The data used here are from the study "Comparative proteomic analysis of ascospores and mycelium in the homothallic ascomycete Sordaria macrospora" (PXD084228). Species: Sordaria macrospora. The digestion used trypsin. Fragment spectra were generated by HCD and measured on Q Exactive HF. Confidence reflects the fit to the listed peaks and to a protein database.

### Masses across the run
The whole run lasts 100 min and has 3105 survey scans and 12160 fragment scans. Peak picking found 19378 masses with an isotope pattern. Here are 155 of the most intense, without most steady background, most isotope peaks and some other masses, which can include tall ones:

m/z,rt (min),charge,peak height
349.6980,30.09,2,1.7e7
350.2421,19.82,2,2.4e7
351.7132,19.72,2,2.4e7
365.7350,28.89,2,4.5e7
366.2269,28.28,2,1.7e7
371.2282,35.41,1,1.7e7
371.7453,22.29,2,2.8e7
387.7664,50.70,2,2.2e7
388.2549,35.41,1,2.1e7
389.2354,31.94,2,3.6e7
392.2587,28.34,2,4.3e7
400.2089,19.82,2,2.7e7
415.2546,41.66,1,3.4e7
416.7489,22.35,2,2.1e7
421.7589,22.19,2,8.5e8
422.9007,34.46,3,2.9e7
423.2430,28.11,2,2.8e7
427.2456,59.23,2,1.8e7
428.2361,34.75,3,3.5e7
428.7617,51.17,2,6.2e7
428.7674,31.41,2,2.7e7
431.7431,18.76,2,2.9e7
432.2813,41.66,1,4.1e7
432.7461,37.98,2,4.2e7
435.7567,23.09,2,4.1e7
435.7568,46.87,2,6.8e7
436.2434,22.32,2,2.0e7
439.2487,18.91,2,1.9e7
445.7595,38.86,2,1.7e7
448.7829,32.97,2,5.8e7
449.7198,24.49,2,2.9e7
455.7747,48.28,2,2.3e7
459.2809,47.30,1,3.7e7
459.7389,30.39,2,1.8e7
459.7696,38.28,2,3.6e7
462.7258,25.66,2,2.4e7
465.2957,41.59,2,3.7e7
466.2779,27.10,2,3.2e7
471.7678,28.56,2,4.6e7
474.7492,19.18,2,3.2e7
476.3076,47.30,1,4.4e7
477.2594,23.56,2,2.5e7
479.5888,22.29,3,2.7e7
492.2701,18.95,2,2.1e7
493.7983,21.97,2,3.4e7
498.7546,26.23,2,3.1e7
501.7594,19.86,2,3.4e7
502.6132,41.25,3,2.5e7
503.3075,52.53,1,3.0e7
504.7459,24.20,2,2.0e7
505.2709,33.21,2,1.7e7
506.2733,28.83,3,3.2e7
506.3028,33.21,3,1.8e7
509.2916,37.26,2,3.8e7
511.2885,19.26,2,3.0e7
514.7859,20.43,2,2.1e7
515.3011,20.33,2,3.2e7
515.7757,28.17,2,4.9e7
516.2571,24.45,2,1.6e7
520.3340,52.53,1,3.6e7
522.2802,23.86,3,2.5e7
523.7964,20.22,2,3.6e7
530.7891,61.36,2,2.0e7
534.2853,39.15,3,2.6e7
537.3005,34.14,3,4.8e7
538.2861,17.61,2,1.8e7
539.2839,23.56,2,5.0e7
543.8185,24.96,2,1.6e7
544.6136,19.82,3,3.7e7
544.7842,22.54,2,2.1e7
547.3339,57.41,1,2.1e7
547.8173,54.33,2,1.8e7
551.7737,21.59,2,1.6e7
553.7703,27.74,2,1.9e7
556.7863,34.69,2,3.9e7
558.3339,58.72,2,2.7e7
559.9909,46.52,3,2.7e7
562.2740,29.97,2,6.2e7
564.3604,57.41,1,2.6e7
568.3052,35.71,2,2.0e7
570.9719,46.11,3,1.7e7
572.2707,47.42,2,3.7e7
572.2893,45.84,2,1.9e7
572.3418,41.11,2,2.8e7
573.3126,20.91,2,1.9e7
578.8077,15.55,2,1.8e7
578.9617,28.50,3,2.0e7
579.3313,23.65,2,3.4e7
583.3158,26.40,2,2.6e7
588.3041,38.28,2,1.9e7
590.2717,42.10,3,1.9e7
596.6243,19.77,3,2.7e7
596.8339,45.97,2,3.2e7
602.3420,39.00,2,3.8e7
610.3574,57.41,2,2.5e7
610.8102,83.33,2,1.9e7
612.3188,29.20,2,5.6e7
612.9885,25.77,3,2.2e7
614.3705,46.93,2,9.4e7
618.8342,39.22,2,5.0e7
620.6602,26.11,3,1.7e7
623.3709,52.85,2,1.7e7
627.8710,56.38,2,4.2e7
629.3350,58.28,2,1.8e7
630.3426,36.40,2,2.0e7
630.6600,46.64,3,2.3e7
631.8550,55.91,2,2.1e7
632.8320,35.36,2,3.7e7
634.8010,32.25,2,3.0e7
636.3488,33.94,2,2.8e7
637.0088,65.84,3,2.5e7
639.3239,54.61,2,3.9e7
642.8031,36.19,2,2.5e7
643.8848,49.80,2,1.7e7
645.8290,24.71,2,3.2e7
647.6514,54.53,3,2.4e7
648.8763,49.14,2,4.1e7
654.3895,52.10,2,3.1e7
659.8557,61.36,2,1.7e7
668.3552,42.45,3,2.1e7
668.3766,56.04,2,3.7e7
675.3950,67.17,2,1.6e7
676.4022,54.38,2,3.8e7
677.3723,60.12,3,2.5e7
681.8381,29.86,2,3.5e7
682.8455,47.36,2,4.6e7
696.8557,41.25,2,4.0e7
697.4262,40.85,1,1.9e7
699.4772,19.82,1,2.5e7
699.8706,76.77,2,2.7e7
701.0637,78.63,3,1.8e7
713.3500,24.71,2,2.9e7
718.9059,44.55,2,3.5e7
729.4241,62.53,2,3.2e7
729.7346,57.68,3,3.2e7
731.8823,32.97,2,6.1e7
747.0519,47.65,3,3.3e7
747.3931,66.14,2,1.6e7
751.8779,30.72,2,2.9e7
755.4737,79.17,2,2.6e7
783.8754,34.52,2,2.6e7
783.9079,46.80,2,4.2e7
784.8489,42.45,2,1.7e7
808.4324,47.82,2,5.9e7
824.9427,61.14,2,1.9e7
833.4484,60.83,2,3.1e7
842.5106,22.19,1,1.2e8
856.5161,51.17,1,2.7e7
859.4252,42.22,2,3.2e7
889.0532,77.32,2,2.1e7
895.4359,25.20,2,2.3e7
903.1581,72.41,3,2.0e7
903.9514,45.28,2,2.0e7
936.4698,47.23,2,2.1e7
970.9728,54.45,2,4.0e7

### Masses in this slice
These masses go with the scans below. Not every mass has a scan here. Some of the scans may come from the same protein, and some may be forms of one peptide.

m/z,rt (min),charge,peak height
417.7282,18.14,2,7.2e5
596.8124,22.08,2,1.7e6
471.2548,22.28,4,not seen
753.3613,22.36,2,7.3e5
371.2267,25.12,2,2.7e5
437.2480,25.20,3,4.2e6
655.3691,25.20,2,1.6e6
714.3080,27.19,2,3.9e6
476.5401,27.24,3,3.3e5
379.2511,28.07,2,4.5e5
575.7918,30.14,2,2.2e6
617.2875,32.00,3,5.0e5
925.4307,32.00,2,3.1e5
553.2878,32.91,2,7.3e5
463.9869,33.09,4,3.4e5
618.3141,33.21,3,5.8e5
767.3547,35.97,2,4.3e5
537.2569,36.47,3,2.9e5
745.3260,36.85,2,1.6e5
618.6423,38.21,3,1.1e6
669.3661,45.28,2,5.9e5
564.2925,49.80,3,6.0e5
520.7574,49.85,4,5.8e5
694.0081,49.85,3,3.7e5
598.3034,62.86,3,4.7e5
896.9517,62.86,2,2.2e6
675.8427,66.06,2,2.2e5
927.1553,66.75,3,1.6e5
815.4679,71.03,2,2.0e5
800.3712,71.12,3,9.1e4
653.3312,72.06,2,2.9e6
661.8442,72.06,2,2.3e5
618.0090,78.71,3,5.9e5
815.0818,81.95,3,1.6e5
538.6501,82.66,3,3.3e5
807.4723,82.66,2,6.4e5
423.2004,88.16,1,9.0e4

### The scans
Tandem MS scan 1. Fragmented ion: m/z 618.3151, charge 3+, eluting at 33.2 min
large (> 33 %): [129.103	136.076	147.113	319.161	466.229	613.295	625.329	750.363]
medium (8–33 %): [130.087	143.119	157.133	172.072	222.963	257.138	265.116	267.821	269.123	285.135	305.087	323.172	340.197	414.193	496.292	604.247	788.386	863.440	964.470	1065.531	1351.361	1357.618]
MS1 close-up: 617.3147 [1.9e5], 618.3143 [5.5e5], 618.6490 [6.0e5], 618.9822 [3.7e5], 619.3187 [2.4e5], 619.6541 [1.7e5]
Assignments:
147.113 y1 +K
319.161 y3 +GD
466.229 y4 +F
613.295 y5 +F
750.363 y6 +H
863.440 y7 +I
964.470 y8 +T
1065.531 y9 +T
1357.618 y11 +EY
340.197 b3 +KPN
496.292 b5 +GV
625.329 b6 +E
788.386 b7 +Y
129.103 y1-H2O
130.087 y1-NH3
323.172 b3-NH3
172.072 int NG
257.138 int HF-CO
265.116 int YT
269.123 int PNG
285.135 int HF
136.076 imm Y
Proposed sequence: KPNGVEYTTIHFFGDK
Estimated probability: 99%
Protein: Phosphomannomutase (SMACR_00611, A0A8S8ZKK7)

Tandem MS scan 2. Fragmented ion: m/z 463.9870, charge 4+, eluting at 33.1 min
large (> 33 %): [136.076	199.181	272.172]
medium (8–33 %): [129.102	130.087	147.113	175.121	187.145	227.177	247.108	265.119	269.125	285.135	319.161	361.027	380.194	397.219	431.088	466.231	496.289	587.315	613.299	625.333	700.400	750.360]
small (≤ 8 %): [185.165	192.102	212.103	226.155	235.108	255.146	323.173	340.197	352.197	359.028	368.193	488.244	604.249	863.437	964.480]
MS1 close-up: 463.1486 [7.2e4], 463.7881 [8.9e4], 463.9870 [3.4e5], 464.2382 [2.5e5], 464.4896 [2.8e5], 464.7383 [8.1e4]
Same neutral mass as scan 1, in a different charge state and at about the same time. The peaks in common include that scan's b6, y1, y3, y4, y5, y6, y7 and y8.
Assignments:
147.113 y1 +K
319.161 y3 +GD
466.231 y4 +F
613.299 y5 +F
750.360 y6 +H
863.437 y7 +I
964.480 y8 +T
226.155 b2 +KP
340.197 b3 +N
397.219 b4 +G
496.289 b5 +V
625.333 b6 +E
129.102 y1-H2O
130.087 y1-NH3
323.173 b3-NH3
380.194 b4-NH3
269.125 int PNG
352.197 int TIH
368.193 int PNGV
136.076 imm Y
Proposed sequence: KPNGVEYTTIHFFGDK
Estimated probability: 99%
Protein: Phosphomannomutase (SMACR_00611, A0A8S8ZKK7)

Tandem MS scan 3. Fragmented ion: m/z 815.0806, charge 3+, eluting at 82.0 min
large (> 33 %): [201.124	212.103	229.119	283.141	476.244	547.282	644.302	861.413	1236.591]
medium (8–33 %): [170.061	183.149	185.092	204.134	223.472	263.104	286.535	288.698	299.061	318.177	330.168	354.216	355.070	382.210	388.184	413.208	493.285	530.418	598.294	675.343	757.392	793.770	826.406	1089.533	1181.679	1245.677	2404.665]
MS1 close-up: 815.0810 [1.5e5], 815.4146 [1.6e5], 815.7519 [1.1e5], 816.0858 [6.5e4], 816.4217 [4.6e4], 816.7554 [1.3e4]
Assignments:
204.134 y2 +GK
318.177 y3 +N
476.244 y5 +SA
547.282 y6 +A
675.343 y7 +Q
861.413 y8 +W
1089.533 y10 +DI
1236.591 y11 +F
229.119 b2 +DI
330.168 b3 +T
413.208 b4-H2O
598.294 b6-H2O
201.124 a2
212.103 int PN
263.104 int FD
283.141 int GQP
382.210 int PNAV
388.184 int TTGQ
644.302 int PNAVFD
Proposed sequence: DITTGQPIPNAVFDIWQASANGK
Estimated probability: 90%
Protein: Catechol dioxygenase (SMACR_00655, A0A8S8ZV27)

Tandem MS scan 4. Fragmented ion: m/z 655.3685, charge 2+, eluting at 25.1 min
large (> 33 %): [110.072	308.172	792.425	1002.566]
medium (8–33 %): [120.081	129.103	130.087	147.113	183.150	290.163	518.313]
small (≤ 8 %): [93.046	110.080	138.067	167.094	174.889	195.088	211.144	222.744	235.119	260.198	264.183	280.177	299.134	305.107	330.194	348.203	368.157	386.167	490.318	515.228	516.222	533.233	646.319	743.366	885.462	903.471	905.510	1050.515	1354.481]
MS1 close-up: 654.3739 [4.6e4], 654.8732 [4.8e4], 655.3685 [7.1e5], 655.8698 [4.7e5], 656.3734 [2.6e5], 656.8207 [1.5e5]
Assignments:
147.113 y1 +K
260.198 y2 +I
792.425 y7
905.510 y8 +L
1002.566 y9 +P
308.172 b3 +LGH
518.313 b5 +PL
903.471 b9
129.103 y1-H2O
130.087 y1-NH3
290.163 b3-H2O
885.462 b9-H2O
280.177 a3
490.318 a5
167.094 int GH-CO
183.150 int PL-CO
195.088 int GH
211.144 int PL
235.119 int HP
299.134 int PSN
348.203 int HPL
386.167 int PSNS
533.233 int PSNSF
646.319 int PSNSFI
110.072 imm H
120.081 imm F
Proposed sequence: LGHPLPSNSFIK
Estimated probability: 99%
Protein: Phosphomannomutase (SMACR_00611, A0A8S8ZKK7)

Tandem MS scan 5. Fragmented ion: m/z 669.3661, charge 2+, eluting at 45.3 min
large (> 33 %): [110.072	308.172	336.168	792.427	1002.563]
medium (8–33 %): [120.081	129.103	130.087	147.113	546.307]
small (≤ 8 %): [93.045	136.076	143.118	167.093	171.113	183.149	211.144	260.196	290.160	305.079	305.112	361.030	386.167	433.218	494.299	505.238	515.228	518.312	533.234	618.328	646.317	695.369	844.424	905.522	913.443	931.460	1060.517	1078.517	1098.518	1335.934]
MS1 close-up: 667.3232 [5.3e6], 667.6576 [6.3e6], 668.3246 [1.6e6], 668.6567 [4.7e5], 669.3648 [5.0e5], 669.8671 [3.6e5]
Relative to scan 4, this peptide measures about 28.00 Da heavier. Recurring here: scan 4's y1, y2, y7, y8 and y9. Moved by the same mass: scan 4's b3 to 336.168, b5 to 546.307, b9 to 931.460.
Assignments:
147.113 y1 +K
260.196 y2 +I
494.299 y4 +SF
695.369 y6 +SN
792.427 y7 +P
905.522 y8 +L
1002.563 y9 +P
336.168 b3 +(+27.99)-LGH
433.218 b4 +P
546.307 b5 +L
844.424 b8 +PSN
931.460 b9 +S
1078.517 b10 +F
129.103 y1-H2O
130.087 y1-NH3
913.443 b9-H2O
1060.517 b10-H2O
171.113 a2
308.172 a3
518.312 a5
183.149 int PL-CO
211.144 int PL
386.167 int PSNS
533.234 int PSNSF
646.317 int PSNSFI
110.072 imm H
120.081 imm F
Proposed sequence: (+27.99)-LGHPLPSNSFIK
Estimated probability: 75%
Protein: Phosphomannomutase (SMACR_00611, A0A8S8ZKK7), if the peptide is right

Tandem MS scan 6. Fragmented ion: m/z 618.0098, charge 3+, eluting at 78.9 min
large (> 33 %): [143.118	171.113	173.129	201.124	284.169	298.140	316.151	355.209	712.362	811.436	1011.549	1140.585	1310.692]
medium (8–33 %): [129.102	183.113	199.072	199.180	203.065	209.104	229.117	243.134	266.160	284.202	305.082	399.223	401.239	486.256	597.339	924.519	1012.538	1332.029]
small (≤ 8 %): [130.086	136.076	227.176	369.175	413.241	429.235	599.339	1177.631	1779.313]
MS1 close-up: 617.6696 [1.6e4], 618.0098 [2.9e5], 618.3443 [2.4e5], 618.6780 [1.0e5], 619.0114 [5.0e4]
Assignments:
284.169 y2 +HK
355.209 y3 +A
597.339 y5 +EI
712.362 y6 +D
811.436 y7 +V
924.519 y8 +L
1011.549 y9 +S
1140.585 y10 +E
1310.692 y12 +GL
201.124 b2 +LS
316.151 b3 +D
429.235 b4 +I
599.339 b6 +LG
129.102 y1-H2O
130.086 y1-NH3
266.160 y2-H2O
183.113 b2-H2O
298.140 b3-H2O
173.129 a2
401.239 a4
143.118 int LG-CO
171.113 int LG
199.180 int IL-CO
203.065 int SD
209.104 int AH
227.176 int IL
229.117 int DI
243.134 int LE
399.223 int DILG
413.241 int LGLE
Proposed sequence: LSDILGLESLVDEIAHK
Estimated probability: 99%
Protein: Catechol dioxygenase (SMACR_00655, A0A8S8ZV27)

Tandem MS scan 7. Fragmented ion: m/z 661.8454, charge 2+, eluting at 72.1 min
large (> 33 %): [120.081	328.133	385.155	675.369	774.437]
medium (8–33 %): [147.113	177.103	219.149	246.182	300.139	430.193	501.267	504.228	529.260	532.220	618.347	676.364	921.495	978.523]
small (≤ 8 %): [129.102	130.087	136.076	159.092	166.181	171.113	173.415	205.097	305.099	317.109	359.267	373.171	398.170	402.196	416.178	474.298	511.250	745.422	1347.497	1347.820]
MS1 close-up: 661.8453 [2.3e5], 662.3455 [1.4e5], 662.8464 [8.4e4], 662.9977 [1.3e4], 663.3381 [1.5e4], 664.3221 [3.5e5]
Assignments:
147.113 y1 +K
246.182 y2 +V
359.267 y3 +L
474.298 y4 +D
618.347 y6 +GS
675.369 y7 +G
774.437 y8 +V
921.495 y9 +F
978.523 y10 +G
129.102 y1-H2O
130.087 y1-NH3
171.113 int IG
177.103 int GF-CO
205.097 int GF
317.109 int GGSD
373.171 int GSDL
120.081 imm F
Proposed sequence: C(+57.02)AIGFVGGSDLVK
Estimated probability: 99%
Protein: Phosphomannomutase (SMACR_00611, A0A8S8ZKK7)

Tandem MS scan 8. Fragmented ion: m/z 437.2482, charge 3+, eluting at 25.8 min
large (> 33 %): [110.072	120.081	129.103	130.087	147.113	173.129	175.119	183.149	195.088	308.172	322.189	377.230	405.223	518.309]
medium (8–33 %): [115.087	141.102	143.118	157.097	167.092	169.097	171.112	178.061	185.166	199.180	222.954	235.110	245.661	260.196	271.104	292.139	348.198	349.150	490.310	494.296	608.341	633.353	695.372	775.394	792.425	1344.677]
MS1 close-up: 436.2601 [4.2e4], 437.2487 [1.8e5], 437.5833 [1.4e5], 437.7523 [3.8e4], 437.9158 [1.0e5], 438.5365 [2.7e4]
Same neutral mass as scan 4, in a different charge state. The peaks in common include that scan's b3, b5, y1, y2 and y7.
Assignments:
147.113 y1 +K
260.196 y2 +I
494.296 y4 +SF
608.341 y5 +N
695.372 y6 +S
792.425 y7 +P
171.112 b2 +LG
308.172 b3 +H
405.223 b4 +P
518.309 b5 +L
129.103 y1-H2O
130.087 y1-NH3
775.394 y7-NH3
143.118 a2
377.230 a4
490.310 a5
167.092 int GH-CO
195.088 int GH
235.110 int SF
292.139 int GHP
349.150 int NSF
110.072 imm H
120.081 imm F
Proposed sequence: LGHPLPSNSFIK
Estimated probability: 99%
Protein: Phosphomannomutase (SMACR_00611, A0A8S8ZKK7)

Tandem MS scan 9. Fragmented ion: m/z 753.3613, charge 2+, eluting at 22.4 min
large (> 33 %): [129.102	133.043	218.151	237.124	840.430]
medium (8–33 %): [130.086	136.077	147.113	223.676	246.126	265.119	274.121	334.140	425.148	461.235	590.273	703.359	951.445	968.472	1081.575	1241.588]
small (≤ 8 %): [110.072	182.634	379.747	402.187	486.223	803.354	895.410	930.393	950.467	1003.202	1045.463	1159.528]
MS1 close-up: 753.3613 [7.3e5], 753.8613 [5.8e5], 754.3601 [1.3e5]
Assignments:
147.113 y1 +K
218.151 y2 +A
461.235 y4 +NE
590.273 y5 +E
703.359 y6 +L
840.430 y7 +H
968.472 y8 +Q
1081.575 y9 +L
1241.588 y10 +C(+57.02)
265.119 b2 +TY
425.148 b3 +C(+57.02)
803.354 b6 +LQH
402.187 b6 2+
1045.463 b8 +LE
1159.528 b9 +N
129.102 y1-H2O
130.086 y1-NH3
950.467 y8-H2O
951.445 y8-NH3
237.124 a2
246.126 int C(+57.02)L-CO
274.121 int C(+57.02)L
486.223 int LENE
110.072 imm H
133.043 imm C(cam)
136.077 imm Y
Proposed sequence: TYC(+57.02)LQHLENEAK
Estimated probability: 99%
Protein: Phosphomannomutase (SMACR_00611, A0A8S8ZKK7)

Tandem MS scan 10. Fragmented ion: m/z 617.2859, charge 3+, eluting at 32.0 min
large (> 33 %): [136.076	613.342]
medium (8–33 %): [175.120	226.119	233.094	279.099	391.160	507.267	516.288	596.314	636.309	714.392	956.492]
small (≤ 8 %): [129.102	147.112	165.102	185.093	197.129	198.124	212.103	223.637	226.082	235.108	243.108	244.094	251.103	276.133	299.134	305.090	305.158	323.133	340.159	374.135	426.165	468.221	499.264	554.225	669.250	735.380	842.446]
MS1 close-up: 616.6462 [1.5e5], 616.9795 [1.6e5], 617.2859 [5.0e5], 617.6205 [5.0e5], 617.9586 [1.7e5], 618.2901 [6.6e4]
Assignments:
175.120 y1 +R
516.288 y4 +NNL
613.342 y5 +P
714.392 y6 +T
842.446 y7 +Q
956.492 y8 +N
279.099 b2 +YD
426.165 b3 +F
554.225 b4 +Q
669.250 b5 +D
499.264 y4-NH3
596.314 y5-NH3
251.103 a2
198.124 int PQ-CO
212.103 int PN
226.119 int PQ
243.108 int QN
244.094 int QD
276.133 int FQ
340.159 int PQN
391.160 int DFQ
468.221 int PQNQ
136.076 imm Y
Proposed sequence: YDFQDPQNQTPNNLR
Estimated probability: 99%
Protein: Catechol dioxygenase (SMACR_00655, A0A8S8ZV27)

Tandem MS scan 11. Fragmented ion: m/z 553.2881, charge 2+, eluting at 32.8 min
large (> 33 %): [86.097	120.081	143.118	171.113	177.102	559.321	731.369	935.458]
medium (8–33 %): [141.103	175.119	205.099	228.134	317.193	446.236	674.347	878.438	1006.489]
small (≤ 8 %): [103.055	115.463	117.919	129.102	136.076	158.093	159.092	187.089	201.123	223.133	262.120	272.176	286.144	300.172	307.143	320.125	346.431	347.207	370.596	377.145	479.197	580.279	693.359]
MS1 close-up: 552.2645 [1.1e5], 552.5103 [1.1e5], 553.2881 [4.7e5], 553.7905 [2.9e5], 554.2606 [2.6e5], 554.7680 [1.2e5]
Assignments:
175.119 y1 +R
317.193 y3 +AA
446.236 y4 +E
559.321 y5 +L
674.347 y6 +D
731.369 y7 +G
878.438 y8 +F
935.458 y9 +G
1006.489 y10 +A
171.113 b2 +VA
228.134 b3 +G
158.093 y1-NH3
143.118 a2
177.102 int GF-CO
205.099 int GF
262.120 int GFG
320.125 int FGD
377.145 int GFGD
86.097 imm L/I
120.081 imm F
Proposed sequence: VAGFGDLEAAR
Estimated probability: 99%
Protein: Aldolase (SMACR_07611, A0A8S9A0F1)

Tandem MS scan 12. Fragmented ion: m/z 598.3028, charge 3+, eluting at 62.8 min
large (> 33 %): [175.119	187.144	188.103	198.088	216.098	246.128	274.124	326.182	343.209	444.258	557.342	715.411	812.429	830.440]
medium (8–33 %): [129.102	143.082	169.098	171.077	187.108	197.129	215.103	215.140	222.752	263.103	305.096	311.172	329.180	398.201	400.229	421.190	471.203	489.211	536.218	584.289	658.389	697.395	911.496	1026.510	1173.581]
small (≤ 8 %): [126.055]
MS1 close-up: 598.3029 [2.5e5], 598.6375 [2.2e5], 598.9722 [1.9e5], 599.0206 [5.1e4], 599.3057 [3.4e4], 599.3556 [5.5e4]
Assignments:
175.119 y1 +R
343.209 y3 +PA
444.258 y4 +T
557.342 y5 +L
658.389 y6 +T
715.411 y7 +G
830.440 y8 +D
216.098 b2 +NT
329.180 b3 +I
489.211 b4 +C(+57.02)
326.182 y3-NH3
697.395 y7-H2O
812.429 y8-H2O
911.496 y9-H2O
1173.581 y11-H2O
198.088 b2-H2O
311.172 b3-H2O
471.203 b4-H2O
584.289 b5-H2O
188.103 a2
169.098 int PA
187.108 int DV-CO
187.144 int TI-CO
197.129 int TI-H2O
215.103 int DV
215.140 int TI
246.128 int IC(+57.02)-CO
263.103 int FD
274.124 int IC(+57.02)
421.190 int C(+57.02)LF
536.218 int C(+57.02)LFD
Proposed sequence: NTIC(+57.02)LFDVDGTLTPAR
Estimated probability: 99%
Protein: Phosphomannomutase (SMACR_00611, A0A8S8ZKK7)

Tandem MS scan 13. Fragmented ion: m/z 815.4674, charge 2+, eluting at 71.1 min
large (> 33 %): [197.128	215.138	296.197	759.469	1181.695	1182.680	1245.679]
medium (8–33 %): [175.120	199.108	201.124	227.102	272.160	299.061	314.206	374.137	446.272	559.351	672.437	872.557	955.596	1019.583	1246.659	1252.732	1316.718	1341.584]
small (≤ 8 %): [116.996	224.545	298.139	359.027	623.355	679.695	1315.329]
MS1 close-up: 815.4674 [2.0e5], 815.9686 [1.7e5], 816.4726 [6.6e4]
Assignments:
175.120 y1 +R
446.272 y4 +SAL
559.351 y5 +L
672.437 y6 +L
759.469 y7 +S
872.557 y8 +L
1019.583 y9 +M(+15.99)
1245.679 y11 +PE
623.355 y11 2+
1316.718 y12 +A
215.138 b2 +LT
314.206 b3 +V
197.128 b2-H2O
296.197 b3-H2O
199.108 int PE-CO
201.124 int TV
227.102 int PE
272.160 int TVA
298.139 int APE
374.137 int PEM(+15.99)
Proposed sequence: LTVAPEM(+15.99)LSLLSALR
Estimated probability: 99%
Protein: Phosphomannomutase (SMACR_00611, A0A8S8ZKK7)

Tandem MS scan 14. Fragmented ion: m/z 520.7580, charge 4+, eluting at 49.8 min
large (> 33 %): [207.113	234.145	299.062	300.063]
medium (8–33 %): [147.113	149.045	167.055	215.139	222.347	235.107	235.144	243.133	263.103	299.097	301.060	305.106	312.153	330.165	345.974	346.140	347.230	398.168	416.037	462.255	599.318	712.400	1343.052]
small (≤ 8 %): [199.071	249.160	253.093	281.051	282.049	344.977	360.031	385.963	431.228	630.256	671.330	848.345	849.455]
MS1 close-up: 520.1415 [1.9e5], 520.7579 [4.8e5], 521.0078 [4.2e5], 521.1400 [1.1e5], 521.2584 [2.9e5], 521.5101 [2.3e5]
Assignments:
147.113 y1 +K
234.145 y2 +S
347.230 y3 +L
462.255 y4 +D
599.318 y5 +H
712.400 y6 +L
849.455 y7 +H
671.330 y11 2+
243.133 b2 +LE
330.165 b3 +S
312.153 b3-H2O
215.139 a2
398.168 int SFY
Proposed sequence: LESFYVFDTEHLHDLSK
Estimated probability: 99%
Protein: C-8 sterol isomerase (SMACR_04431, A0A8S9A3E8)

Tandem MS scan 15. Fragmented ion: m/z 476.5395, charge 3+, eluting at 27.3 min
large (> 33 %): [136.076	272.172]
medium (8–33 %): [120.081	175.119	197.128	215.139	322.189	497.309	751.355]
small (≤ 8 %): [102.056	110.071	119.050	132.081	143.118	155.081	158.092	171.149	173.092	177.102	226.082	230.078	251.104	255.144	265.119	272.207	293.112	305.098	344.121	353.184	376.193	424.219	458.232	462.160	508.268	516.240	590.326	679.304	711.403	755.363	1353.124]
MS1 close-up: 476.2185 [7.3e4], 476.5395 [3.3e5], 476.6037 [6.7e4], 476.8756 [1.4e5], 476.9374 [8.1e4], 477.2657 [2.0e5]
Assignments:
175.119 y1 +R
272.172 y2 +P
516.240 y4 +ED
679.304 y5 +Y
344.121 b4
158.092 y1-NH3
255.144 y2-NH3
230.078 int ND
265.119 int YE-CO
293.112 int YE
102.056 imm E
136.076 imm Y
Proposed sequence: GGNDYEIYEDPR
Estimated probability: 90%
Protein: Phosphomannomutase (SMACR_00611, A0A8S8ZKK7)

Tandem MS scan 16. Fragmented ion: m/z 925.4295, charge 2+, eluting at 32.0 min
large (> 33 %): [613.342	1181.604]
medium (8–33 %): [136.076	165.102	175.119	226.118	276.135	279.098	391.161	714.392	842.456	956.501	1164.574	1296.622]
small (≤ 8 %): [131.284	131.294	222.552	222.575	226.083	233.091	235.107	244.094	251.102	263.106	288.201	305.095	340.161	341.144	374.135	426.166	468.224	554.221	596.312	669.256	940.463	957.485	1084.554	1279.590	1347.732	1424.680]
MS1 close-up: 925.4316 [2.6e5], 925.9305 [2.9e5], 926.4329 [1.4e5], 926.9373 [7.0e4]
The same neutral mass as scan 10, in a different charge state and at about the same time. Shared peaks include that scan's b3, b4, b5, y1, y5, y6, y7 and y8.
Assignments:
175.119 y1 +R
288.201 y2 +L
613.342 y5 +PNN
714.392 y6 +T
842.456 y7 +Q
956.501 y8 +N
1084.554 y9 +Q
1181.604 y10 +P
1296.622 y11 +D
1424.680 y12 +Q
279.098 b2 +YD
426.166 b3 +F
554.221 b4 +Q
669.256 b5 +D
596.312 y5-NH3
1164.574 y10-NH3
1279.590 y11-NH3
251.102 a2
226.118 int PQ
244.094 int QD
276.135 int FQ
340.161 int PQN
341.144 int QDP
391.161 int DFQ
468.224 int PQNQ
136.076 imm Y
Proposed sequence: YDFQDPQNQTPNNLR
Estimated probability: 99%
Protein: Catechol dioxygenase (SMACR_00655, A0A8S8ZV27)

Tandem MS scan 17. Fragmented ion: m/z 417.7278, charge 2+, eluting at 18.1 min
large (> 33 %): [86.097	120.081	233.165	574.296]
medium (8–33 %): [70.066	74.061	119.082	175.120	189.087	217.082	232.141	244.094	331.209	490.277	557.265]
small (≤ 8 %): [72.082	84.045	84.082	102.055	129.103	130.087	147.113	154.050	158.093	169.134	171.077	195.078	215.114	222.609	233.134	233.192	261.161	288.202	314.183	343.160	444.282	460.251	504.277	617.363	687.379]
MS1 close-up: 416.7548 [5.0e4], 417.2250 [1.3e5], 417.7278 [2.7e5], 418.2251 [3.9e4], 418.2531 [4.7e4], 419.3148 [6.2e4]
Assignments:
175.120 y1 +R
232.141 y2 +G
331.209 y3 +V
460.251 y4 +E
574.296 y5 +N
687.379 y6 +I
261.161 b2 +FI
158.093 y1-NH3
215.114 y2-NH3
314.183 y3-NH3
557.265 y5-NH3
233.165 a2
244.094 int NE
343.160 int NEV
72.082 imm V
84.045 imm E-H2O
86.097 imm L/I
102.055 imm E
120.081 imm F
Proposed sequence: FINEVGR
Estimated probability: 99%
Protein: Catechol dioxygenase (SMACR_00655, A0A8S8ZV27)

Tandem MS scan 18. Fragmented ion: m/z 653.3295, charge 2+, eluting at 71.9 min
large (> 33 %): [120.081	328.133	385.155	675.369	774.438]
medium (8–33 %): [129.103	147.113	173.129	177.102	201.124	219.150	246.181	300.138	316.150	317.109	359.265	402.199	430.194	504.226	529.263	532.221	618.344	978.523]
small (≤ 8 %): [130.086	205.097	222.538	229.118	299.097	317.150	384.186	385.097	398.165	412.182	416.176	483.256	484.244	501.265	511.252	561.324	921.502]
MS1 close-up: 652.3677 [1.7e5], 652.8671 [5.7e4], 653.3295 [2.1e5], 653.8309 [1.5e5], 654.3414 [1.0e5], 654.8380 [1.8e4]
Compared with scan 7, this peptide measures about 17.03 Da lighter. Shared peaks include that scan's y1, y2, y3, y6, y7, y8, y9 and y10.
Assignments:
147.113 y1 +K
246.181 y2 +V
359.265 y3 +L
561.324 y5 +SD
618.344 y6 +G
675.369 y7 +G
774.438 y8 +V
921.502 y9 +F
978.523 y10 +G
328.133 b3 +C(+39.99)AI
385.155 b4 +G
532.221 b5 +F
129.103 y1-H2O
130.086 y1-NH3
300.138 a3
504.226 a5
177.102 int GF-CO
201.124 int DL-CO
205.097 int GF
229.118 int DL
316.150 int SDL
317.109 int GGSD
120.081 imm F
Proposed sequence: C(+39.99)AIGFVGGSDLVK
Estimated probability: 70%
Protein: Phosphomannomutase (SMACR_00611, A0A8S8ZKK7), if the peptide is right

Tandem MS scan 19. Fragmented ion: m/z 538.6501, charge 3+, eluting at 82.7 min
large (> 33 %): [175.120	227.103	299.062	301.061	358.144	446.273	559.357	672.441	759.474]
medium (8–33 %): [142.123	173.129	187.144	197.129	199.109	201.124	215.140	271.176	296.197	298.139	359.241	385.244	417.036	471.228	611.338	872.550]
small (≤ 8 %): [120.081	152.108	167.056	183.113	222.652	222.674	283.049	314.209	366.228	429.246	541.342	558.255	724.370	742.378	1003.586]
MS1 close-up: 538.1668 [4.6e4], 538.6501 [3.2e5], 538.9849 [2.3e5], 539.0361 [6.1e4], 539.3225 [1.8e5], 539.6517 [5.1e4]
Against scan 13, this peptide measures about 15.99 Da lighter. The peaks in common include that scan's b2, b3, y1, y4, y5, y6, y7 and y8.
Assignments:
175.120 y1 +R
359.241 y3 +AL
446.273 y4 +S
559.357 y5 +L
672.441 y6 +L
759.474 y7 +S
872.550 y8 +L
215.140 b2 +LT
314.209 b3 +V
385.244 b4 +A
611.338 b6 +PE
742.378 b7 +M
271.176 y2-NH3
429.246 y4-NH3
541.342 y5-H2O
197.129 b2-H2O
296.197 b3-H2O
724.370 b7-H2O
187.144 a2
173.129 int TV-CO
183.113 int TV-H2O
199.109 int PE-CO
201.124 int TV
227.103 int PE
298.139 int APE
358.144 int PEM
471.228 int PEML
Proposed sequence: LTVAPEMLSLLSALR
Estimated probability: 99%
Protein: Phosphomannomutase (SMACR_00611, A0A8S8ZKK7)

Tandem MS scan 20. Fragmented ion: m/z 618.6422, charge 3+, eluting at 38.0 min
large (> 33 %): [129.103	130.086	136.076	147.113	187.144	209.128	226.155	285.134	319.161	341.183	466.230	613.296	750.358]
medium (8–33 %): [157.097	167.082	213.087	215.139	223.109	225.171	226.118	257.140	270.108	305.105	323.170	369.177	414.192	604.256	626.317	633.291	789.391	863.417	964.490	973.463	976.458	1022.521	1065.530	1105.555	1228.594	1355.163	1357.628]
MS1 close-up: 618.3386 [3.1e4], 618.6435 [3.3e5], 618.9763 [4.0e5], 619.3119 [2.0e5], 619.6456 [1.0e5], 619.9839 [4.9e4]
Compared with scan 1, this peptide measures about 0.98 Da heavier. Recurring here: that scan's y1, y3, y4, y5, y6, y8, y9 and y11. Shifted by that mass: that scan's b3 to 341.183, b6 to 626.317.
Assignments:
147.113 y1 +K
319.161 y3 +GD
466.230 y4 +F
613.296 y5 +F
750.358 y6 +H
964.490 y8 +TI
1065.530 y9 +T
1228.594 y10 +Y
1357.628 y11 +E
863.417 y15 2+
226.155 b2 +KP
341.183 b3 +N(+0.98)
626.317 b6 +GVE
789.391 b7 +Y
129.103 y1-H2O
130.086 y1-NH3
209.128 b2-NH3
323.170 b3-H2O
973.463 b9-H2O
157.097 int GV
187.144 int TI-CO
213.087 int PN(+0.98)
215.139 int TI
257.140 int HF-CO
270.108 int PN(+0.98)G
285.134 int HF
369.177 int PN(+0.98)GV
136.076 imm Y
Proposed sequence: KPN(+0.98)GVEYTTIHFFGDK
Estimated probability: 95%
Protein: Phosphomannomutase (SMACR_00611, A0A8S8ZKK7)

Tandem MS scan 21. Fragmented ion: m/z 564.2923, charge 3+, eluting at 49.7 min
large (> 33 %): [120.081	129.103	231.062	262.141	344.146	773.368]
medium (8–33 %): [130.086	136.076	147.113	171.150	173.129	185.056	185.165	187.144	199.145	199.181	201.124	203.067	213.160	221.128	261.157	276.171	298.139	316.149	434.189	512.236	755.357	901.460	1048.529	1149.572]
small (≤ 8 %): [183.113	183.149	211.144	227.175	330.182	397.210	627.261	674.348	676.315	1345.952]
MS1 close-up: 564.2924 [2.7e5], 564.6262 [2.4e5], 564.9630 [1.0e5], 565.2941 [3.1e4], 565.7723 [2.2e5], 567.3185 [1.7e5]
Assignments:
147.113 y1 +K
262.141 y2 +D
434.189 y4 +GD
676.315 y6 +LE
773.368 y7 +P
901.460 y8 +K
1048.529 y9 +F
1149.572 y10 +T
231.062 b2 +DD
344.146 b3 +L
129.103 y1-H2O
130.086 y1-NH3
755.357 y7-H2O
203.067 a2
316.149 a3
171.150 int VV-CO
173.129 int VT-CO
183.113 int VT-H2O
183.149 int PL-CO
185.165 int LV-CO
199.145 int VV
201.124 int VT
211.144 int PL
213.160 int LV
276.171 int FK
397.210 int PLEG
512.236 int PLEGD
627.261 int PLEGDD
120.081 imm F
Proposed sequence: DDLVVTFKPLEGDDK
Estimated probability: 99%
Protein: Catechol dioxygenase (SMACR_00655, A0A8S8ZV27)

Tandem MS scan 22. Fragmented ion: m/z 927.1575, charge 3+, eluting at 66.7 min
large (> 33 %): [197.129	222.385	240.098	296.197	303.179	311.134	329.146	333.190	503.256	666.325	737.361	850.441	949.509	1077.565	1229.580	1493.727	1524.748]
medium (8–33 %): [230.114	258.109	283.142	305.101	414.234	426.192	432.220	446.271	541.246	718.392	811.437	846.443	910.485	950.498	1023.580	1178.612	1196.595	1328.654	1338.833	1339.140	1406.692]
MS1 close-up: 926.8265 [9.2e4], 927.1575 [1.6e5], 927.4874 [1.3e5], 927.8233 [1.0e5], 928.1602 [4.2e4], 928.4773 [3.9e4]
Assignments:
303.179 y2 +QR
432.220 y3 +E
503.256 y4 +A
666.325 y5 +Y
737.361 y6 +A
850.441 y7 +I
949.509 y8 +V
1077.565 y9 +Q
1178.612 y10 +T
1406.692 y13 +GGN
1493.727 y14 +S
414.234 b5
811.437 b9
910.485 b10 +V
1023.580 b11 +L
197.129 int PV
230.114 int TQ
240.098 int EQ-H2O
258.109 int EQ
296.197 int PVV
311.134 int AEQ-H2O
329.146 int AEQ
Proposed sequence: AITGASNPVVLYVSGGNTQVIAYAEQR isolated at M+1
Estimated probability: 99%
Protein: N(6)-L-threonylcarbamoyladenine synthase (SMACR_02676, A0A8S9A076)

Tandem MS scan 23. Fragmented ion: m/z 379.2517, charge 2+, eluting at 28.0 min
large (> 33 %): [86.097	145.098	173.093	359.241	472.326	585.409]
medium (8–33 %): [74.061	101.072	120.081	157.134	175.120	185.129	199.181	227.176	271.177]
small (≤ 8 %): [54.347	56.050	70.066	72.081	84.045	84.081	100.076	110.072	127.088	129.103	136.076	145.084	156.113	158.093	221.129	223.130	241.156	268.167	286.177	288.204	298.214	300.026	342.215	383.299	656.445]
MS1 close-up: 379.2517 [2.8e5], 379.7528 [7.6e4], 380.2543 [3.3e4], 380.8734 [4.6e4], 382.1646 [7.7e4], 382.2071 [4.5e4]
Assignments:
175.120 y1 +R
288.204 y2 +I
359.241 y3 +A
472.326 y4 +L
585.409 y5 +L
656.445 y6 +A
173.093 b2 +TA
286.177 b3 +L
158.093 y1-NH3
271.177 y2-NH3
342.215 y3-NH3
268.167 b3-H2O
74.061 a1
145.098 a2
157.134 int AL-CO
185.129 int AL
199.181 int LL-CO
227.176 int LL
298.214 int ALL
86.097 imm L/I
Proposed sequence: TALLAIR
Estimated probability: 99%
Protein: Ubiquitin-conjugating enzyme E2 1 (SMACR_03927, A0A8S9A346)

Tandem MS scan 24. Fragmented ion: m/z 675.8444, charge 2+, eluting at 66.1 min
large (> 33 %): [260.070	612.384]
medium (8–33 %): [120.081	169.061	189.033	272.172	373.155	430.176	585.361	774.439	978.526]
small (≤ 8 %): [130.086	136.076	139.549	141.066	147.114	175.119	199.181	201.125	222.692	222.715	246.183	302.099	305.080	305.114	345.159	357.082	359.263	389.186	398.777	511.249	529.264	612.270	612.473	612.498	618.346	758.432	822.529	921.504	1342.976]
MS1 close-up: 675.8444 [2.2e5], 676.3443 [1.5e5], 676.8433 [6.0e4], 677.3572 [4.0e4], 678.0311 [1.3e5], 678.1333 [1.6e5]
Against scan 7, this peptide measures about 28.00 Da heavier. The peaks in common include that scan's y1, y2, y3, y6, y8, y9 and y10.
Assignments:
147.114 y1 +K
246.183 y2 +V
359.263 y3 +L
618.346 y6 +GSD
774.439 y8 +VG
921.504 y9 +F
978.526 y10 +G
189.033 b1 +(+27.99)-C(+57.02)
260.070 b2 +A
373.155 b3 +I
430.176 b4 +G
130.086 y1-NH3
345.159 a3
120.081 imm F
Proposed sequence: (+27.99)-C(+57.02)AIGFVGGSDLVK
Estimated probability: 90%
Protein: Phosphomannomutase (SMACR_00611, A0A8S8ZKK7)

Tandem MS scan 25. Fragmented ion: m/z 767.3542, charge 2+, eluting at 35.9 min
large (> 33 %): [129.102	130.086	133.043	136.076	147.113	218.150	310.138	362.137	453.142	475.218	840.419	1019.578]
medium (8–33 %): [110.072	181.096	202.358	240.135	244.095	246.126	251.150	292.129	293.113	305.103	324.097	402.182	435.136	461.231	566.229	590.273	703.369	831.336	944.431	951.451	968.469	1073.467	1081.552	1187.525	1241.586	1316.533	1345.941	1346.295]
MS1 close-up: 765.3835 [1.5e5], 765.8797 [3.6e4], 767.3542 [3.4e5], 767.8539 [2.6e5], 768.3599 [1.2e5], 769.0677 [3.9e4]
Relative to scan 9, the neutral mass is about 27.99 Da heavier. Recurring here: scan 9's y2, y4, y5, y6, y7, y8, y9 and y10. Shifted by that mass: scan 9's b2 to 293.113, b3 to 453.142, b6 to 831.336, b8 to 1073.467, b9 to 1187.525.
Assignments:
147.113 y1 +K
218.150 y2 +A
461.231 y4 +NE
590.273 y5 +E
703.369 y6 +L
840.419 y7 +H
968.469 y8 +Q
1081.552 y9 +L
1241.586 y10 +C(+57.02)
293.113 b2 +(+27.99)-TY
453.142 b3 +C(+57.02)
566.229 b4 +L
831.336 b6 +QH
944.431 b7 +L
1073.467 b8 +E
1187.525 b9 +N
1316.533 b10 +E
129.102 y1-H2O
130.086 y1-NH3
951.451 y8-NH3
435.136 b3-H2O
251.150 int HL
324.097 int YC(+57.02)
402.182 int C(+57.02)LQ
110.072 imm H
133.043 imm C(cam)
136.076 imm Y
Proposed sequence: (+27.99)-TYC(+57.02)LQHLENEAK
Estimated probability: 80%
Could also be: T(+27.99)YC(+57.02)LQHLENEAK (prob. 5%)
Protein: Phosphomannomutase (SMACR_00611, A0A8S8ZKK7)

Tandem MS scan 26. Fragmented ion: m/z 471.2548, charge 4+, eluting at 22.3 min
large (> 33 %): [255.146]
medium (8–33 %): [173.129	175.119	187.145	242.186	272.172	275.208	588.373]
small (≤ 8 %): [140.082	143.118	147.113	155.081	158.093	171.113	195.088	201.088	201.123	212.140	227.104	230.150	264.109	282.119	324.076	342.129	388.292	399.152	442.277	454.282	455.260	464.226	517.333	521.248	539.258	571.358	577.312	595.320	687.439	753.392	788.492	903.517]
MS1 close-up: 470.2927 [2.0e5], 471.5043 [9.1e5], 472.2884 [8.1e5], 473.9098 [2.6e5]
Assignments:
147.113 y1 +K
275.208 y2 +K
388.292 y3 +L
517.333 y4 +E
588.373 y5 +A
687.439 y6 +V
788.492 y7 +T
903.517 y8 +D
595.320 b6
753.392 b8 +TG
577.312 b6-H2O
187.145 a2
264.109 int GHS-H2O
282.119 int GHS
342.129 int PED
399.152 int GPED
Proposed sequence: TIGHSVTGPEDTVAELKK
Estimated probability: 99%
Protein: Phosphomannomutase (SMACR_00611, A0A8S8ZKK7)

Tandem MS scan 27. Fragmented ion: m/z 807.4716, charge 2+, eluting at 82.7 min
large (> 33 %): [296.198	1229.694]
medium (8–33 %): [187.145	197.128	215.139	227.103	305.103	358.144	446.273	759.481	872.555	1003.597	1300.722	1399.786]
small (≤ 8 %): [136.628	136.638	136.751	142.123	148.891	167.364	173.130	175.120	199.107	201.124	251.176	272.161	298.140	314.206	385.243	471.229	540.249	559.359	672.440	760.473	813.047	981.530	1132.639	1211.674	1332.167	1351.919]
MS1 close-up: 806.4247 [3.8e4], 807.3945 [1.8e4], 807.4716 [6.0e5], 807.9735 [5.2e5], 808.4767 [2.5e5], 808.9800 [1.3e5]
Same neutral mass as scan 19, at another charge and at about the same time. Recurring here: scan 19's b3, b4, y1, y4, y5, y6, y7 and y8.
Assignments:
175.120 y1 +R
446.273 y4 +SAL
559.359 y5 +L
672.440 y6 +L
759.481 y7 +S
872.555 y8 +L
1003.597 y9 +M
1132.639 y10 +E
1229.694 y11 +P
1300.722 y12 +A
1399.786 y13 +V
215.139 b2 +LT
314.206 b3 +V
385.243 b4 +A
1211.674 y11-H2O
197.128 b2-H2O
296.198 b3-H2O
187.145 a2
173.130 int TV-CO
199.107 int PE-CO
201.124 int TV
227.103 int PE
272.161 int TVA
298.140 int APE
358.144 int PEM
471.229 int PEML
Proposed sequence: LTVAPEMLSLLSALR
Estimated probability: 99%
Protein: Phosphomannomutase (SMACR_00611, A0A8S8ZKK7)

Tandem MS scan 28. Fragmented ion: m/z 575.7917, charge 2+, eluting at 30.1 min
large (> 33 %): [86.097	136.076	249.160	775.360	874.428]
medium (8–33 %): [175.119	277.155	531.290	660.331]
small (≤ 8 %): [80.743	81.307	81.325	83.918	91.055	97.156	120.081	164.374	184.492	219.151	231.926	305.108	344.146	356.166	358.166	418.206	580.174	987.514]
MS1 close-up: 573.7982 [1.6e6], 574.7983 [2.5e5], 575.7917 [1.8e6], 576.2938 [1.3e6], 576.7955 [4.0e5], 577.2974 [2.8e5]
Assignments:
175.119 y1 +R
418.206 y3 +NE
531.290 y4 +L
660.331 y5 +E
775.360 y6 +D
874.428 y7 +V
987.514 y8 +I
277.155 b2 +YI
249.160 a2
344.146 int VDE
86.097 imm L/I
136.076 imm Y
Proposed sequence: YIVDELNER
Estimated probability: 99%
Protein: C-8 sterol isomerase (SMACR_04431, A0A8S9A3E8)

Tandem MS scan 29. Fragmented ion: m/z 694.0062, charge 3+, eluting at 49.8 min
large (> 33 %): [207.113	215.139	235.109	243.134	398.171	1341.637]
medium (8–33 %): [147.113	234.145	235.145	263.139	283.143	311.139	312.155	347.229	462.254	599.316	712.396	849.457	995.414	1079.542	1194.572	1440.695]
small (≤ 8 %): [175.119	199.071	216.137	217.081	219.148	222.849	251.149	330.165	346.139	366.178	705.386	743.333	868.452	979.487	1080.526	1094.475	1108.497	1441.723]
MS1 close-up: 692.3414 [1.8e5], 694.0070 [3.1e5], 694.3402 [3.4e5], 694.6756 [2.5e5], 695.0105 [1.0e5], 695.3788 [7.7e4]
Same neutral mass as scan 14, at another charge and at about the same time. The peaks in common include scan 14's b3, y1, y2, y3, y4, y5, y6 and y7.
Assignments:
147.113 y1 +K
234.145 y2 +S
347.229 y3 +L
462.254 y4 +D
599.316 y5 +H
712.396 y6 +L
849.457 y7 +H
1079.542 y9 +TE
1194.572 y10 +D
1341.637 y11 +F
1440.695 y12 +V
243.134 b2 +LE
330.165 b3 +S
216.137 y2-H2O
312.155 b3-H2O
215.139 a2
199.071 int ES-H2O
207.113 int SF-CO
217.081 int ES
235.109 int SF
235.145 int YV-CO
251.149 int HL
263.139 int YV
283.143 int FY-CO
311.139 int FY
366.178 int LHD
398.171 int SFY
Proposed sequence: LESFYVFDTEHLHDLSK
Estimated probability: 99%
Protein: C-8 sterol isomerase (SMACR_04431, A0A8S9A3E8)

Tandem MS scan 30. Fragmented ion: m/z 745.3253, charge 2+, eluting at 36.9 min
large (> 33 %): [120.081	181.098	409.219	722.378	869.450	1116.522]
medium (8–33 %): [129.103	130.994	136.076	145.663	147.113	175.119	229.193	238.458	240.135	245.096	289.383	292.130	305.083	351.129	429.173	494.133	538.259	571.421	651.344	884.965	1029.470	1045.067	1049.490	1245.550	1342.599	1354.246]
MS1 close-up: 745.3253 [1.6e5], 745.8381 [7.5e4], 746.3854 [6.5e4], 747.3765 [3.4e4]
Assignments:
175.119 y1 +R
409.219 y3 +YA
538.259 y4 +E
651.344 y5 +L
722.378 y6 +A
869.450 y7 +F
1029.470 y8 +C(+57.02)
1116.522 y9 +S
1245.550 y10 +E
1342.599 y11 +P
245.096 b2 +M(+15.99)P
181.098 b2-CH4SO
120.081 imm F
136.076 imm Y
Proposed sequence: M(+15.99)PESC(+57.02)FALEYAR
Estimated probability: 99%
Protein: C-8 sterol isomerase (SMACR_04431, A0A8S9A3E8)

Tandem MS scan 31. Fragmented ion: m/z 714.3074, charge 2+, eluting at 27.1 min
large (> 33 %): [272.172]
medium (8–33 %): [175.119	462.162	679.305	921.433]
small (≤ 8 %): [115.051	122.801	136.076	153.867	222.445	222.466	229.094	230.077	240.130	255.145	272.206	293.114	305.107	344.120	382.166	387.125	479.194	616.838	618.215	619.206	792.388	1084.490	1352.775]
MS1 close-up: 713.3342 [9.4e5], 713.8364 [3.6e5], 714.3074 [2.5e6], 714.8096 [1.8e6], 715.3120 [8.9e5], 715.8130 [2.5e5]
The same neutral mass as scan 15, at another charge and at about the same time. The peaks in common include scan 15's b4, y1, y2 and y5.
Assignments:
175.119 y1 +R
272.172 y2 +P
679.305 y5 +YED
792.388 y6 +I
921.433 y7 +E
1084.490 y8 +Y
115.051 b2 +GG
229.094 b3 +N
344.120 b4 +D
255.145 y2-NH3
618.215 b6-H2O
619.206 b6-NH3
230.077 int ND
293.114 int YE
136.076 imm Y
Proposed sequence: GGNDYEIYEDPR
Estimated probability: 99%
Protein: Phosphomannomutase (SMACR_00611, A0A8S8ZKK7)

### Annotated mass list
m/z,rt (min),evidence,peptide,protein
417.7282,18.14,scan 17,FINEVGR,Catechol dioxygenase (A0A8S8ZV27)
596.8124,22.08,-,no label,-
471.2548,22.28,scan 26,TIGHSVTGPEDTVAELKK,Phosphomannomutase (A0A8S8ZKK7)
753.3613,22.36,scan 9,TYC(+57.02)LQHLENEAK,Phosphomannomutase (A0A8S8ZKK7)
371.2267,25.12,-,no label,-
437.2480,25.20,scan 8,LGHPLPSNSFIK,Phosphomannomutase (A0A8S8ZKK7)
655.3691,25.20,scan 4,LGHPLPSNSFIK,Phosphomannomutase (A0A8S8ZKK7)
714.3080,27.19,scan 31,GGNDYEIYEDPR,Phosphomannomutase (A0A8S8ZKK7)
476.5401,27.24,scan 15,GGNDYEIYEDPR,Phosphomannomutase (A0A8S8ZKK7)
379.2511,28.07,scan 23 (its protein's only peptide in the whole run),TALLAIR,Ubiquitin-conjugating enzyme E2 1 (A0A8S9A346) (rests on one peptide)
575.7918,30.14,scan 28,YIVDELNER,C-8 sterol isomerase (A0A8S9A3E8)
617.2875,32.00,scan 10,YDFQDPQNQTPNNLR,Catechol dioxygenase (A0A8S8ZV27)
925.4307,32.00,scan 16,YDFQDPQNQTPNNLR,Catechol dioxygenase (A0A8S8ZV27)
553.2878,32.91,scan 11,VAGFGDLEAAR,Aldolase (A0A8S9A0F1)
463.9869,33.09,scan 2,KPNGVEYTTIHFFGDK,Phosphomannomutase (A0A8S8ZKK7)
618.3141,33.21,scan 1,KPNGVEYTTIHFFGDK,Phosphomannomutase (A0A8S8ZKK7)
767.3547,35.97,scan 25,(+27.99)-TYC(+57.02)LQHLENEAK (site uncertain),Phosphomannomutase (A0A8S8ZKK7)
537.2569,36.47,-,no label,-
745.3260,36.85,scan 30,M(+15.99)PESC(+57.02)FALEYAR,C-8 sterol isomerase (A0A8S9A3E8)
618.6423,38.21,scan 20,KPN(+0.98)GVEYTTIHFFGDK,Phosphomannomutase (A0A8S8ZKK7)
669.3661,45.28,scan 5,(+27.99)-LGHPLPSNSFIK (uncertain),"Phosphomannomutase (A0A8S8ZKK7), if the peptide is right"
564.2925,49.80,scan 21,DDLVVTFKPLEGDDK,Catechol dioxygenase (A0A8S8ZV27)
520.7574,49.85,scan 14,LESFYVFDTEHLHDLSK,C-8 sterol isomerase (A0A8S9A3E8)
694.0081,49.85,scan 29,LESFYVFDTEHLHDLSK,C-8 sterol isomerase (A0A8S9A3E8)
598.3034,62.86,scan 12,NTIC(+57.02)LFDVDGTLTPAR,Phosphomannomutase (A0A8S8ZKK7)
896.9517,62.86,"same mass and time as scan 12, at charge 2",NTIC(+57.02)LFDVDGTLTPAR,Phosphomannomutase (A0A8S8ZKK7)
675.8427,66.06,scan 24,(+27.99)-C(+57.02)AIGFVGGSDLVK,Phosphomannomutase (A0A8S8ZKK7)
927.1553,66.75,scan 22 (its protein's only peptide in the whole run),AITGASNPVVLYVSGGNTQVIAYAEQR isolated at M+1,N(6)-L-threonylcarbamoyladenine synthase (A0A8S9A076) (rests on one peptide)
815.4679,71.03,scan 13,LTVAPEM(+15.99)LSLLSALR,Phosphomannomutase (A0A8S8ZKK7)
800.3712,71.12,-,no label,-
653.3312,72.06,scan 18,C(+39.99)AIGFVGGSDLVK (uncertain),"Phosphomannomutase (A0A8S8ZKK7), if the peptide is right"
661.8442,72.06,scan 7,C(+57.02)AIGFVGGSDLVK,Phosphomannomutase (A0A8S8ZKK7)
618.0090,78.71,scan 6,LSDILGLESLVDEIAHK,Catechol dioxygenase (A0A8S8ZV27)
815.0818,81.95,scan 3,DITTGQPIPNAVFDIWQASANGK,Catechol dioxygenase (A0A8S8ZV27)
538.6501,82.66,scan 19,LTVAPEMLSLLSALR,Phosphomannomutase (A0A8S8ZKK7)
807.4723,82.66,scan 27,LTVAPEMLSLLSALR,Phosphomannomutase (A0A8S8ZKK7)
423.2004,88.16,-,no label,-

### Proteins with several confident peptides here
- Scans 1, 2, 4, 7, 8, 9, 12, 13, 15, 19, 20, 24, 25, 26, 27 and 31: 8 peptides of Phosphomannomutase (SMACR_00611, A0A8S8ZKK7). These scans cover residues 16-46, 49-61, 91-102, 203-230 and 234-263 of its 267 residues. Scans 5 and 18 may belong here too.
- Scans 3, 6, 10, 16, 17 and 21: 5 peptides of Catechol dioxygenase (SMACR_00655, A0A8S8ZV27). These scans cover residues 57-63, 78-94, 146-183 and 263-277 of its 297 residues.
- Scans 14, 28, 29 and 30: 3 peptides of C-8 sterol isomerase (SMACR_04431, A0A8S9A3E8). These scans cover residues 58-74, 90-98 and 194-205 of its 249 residues.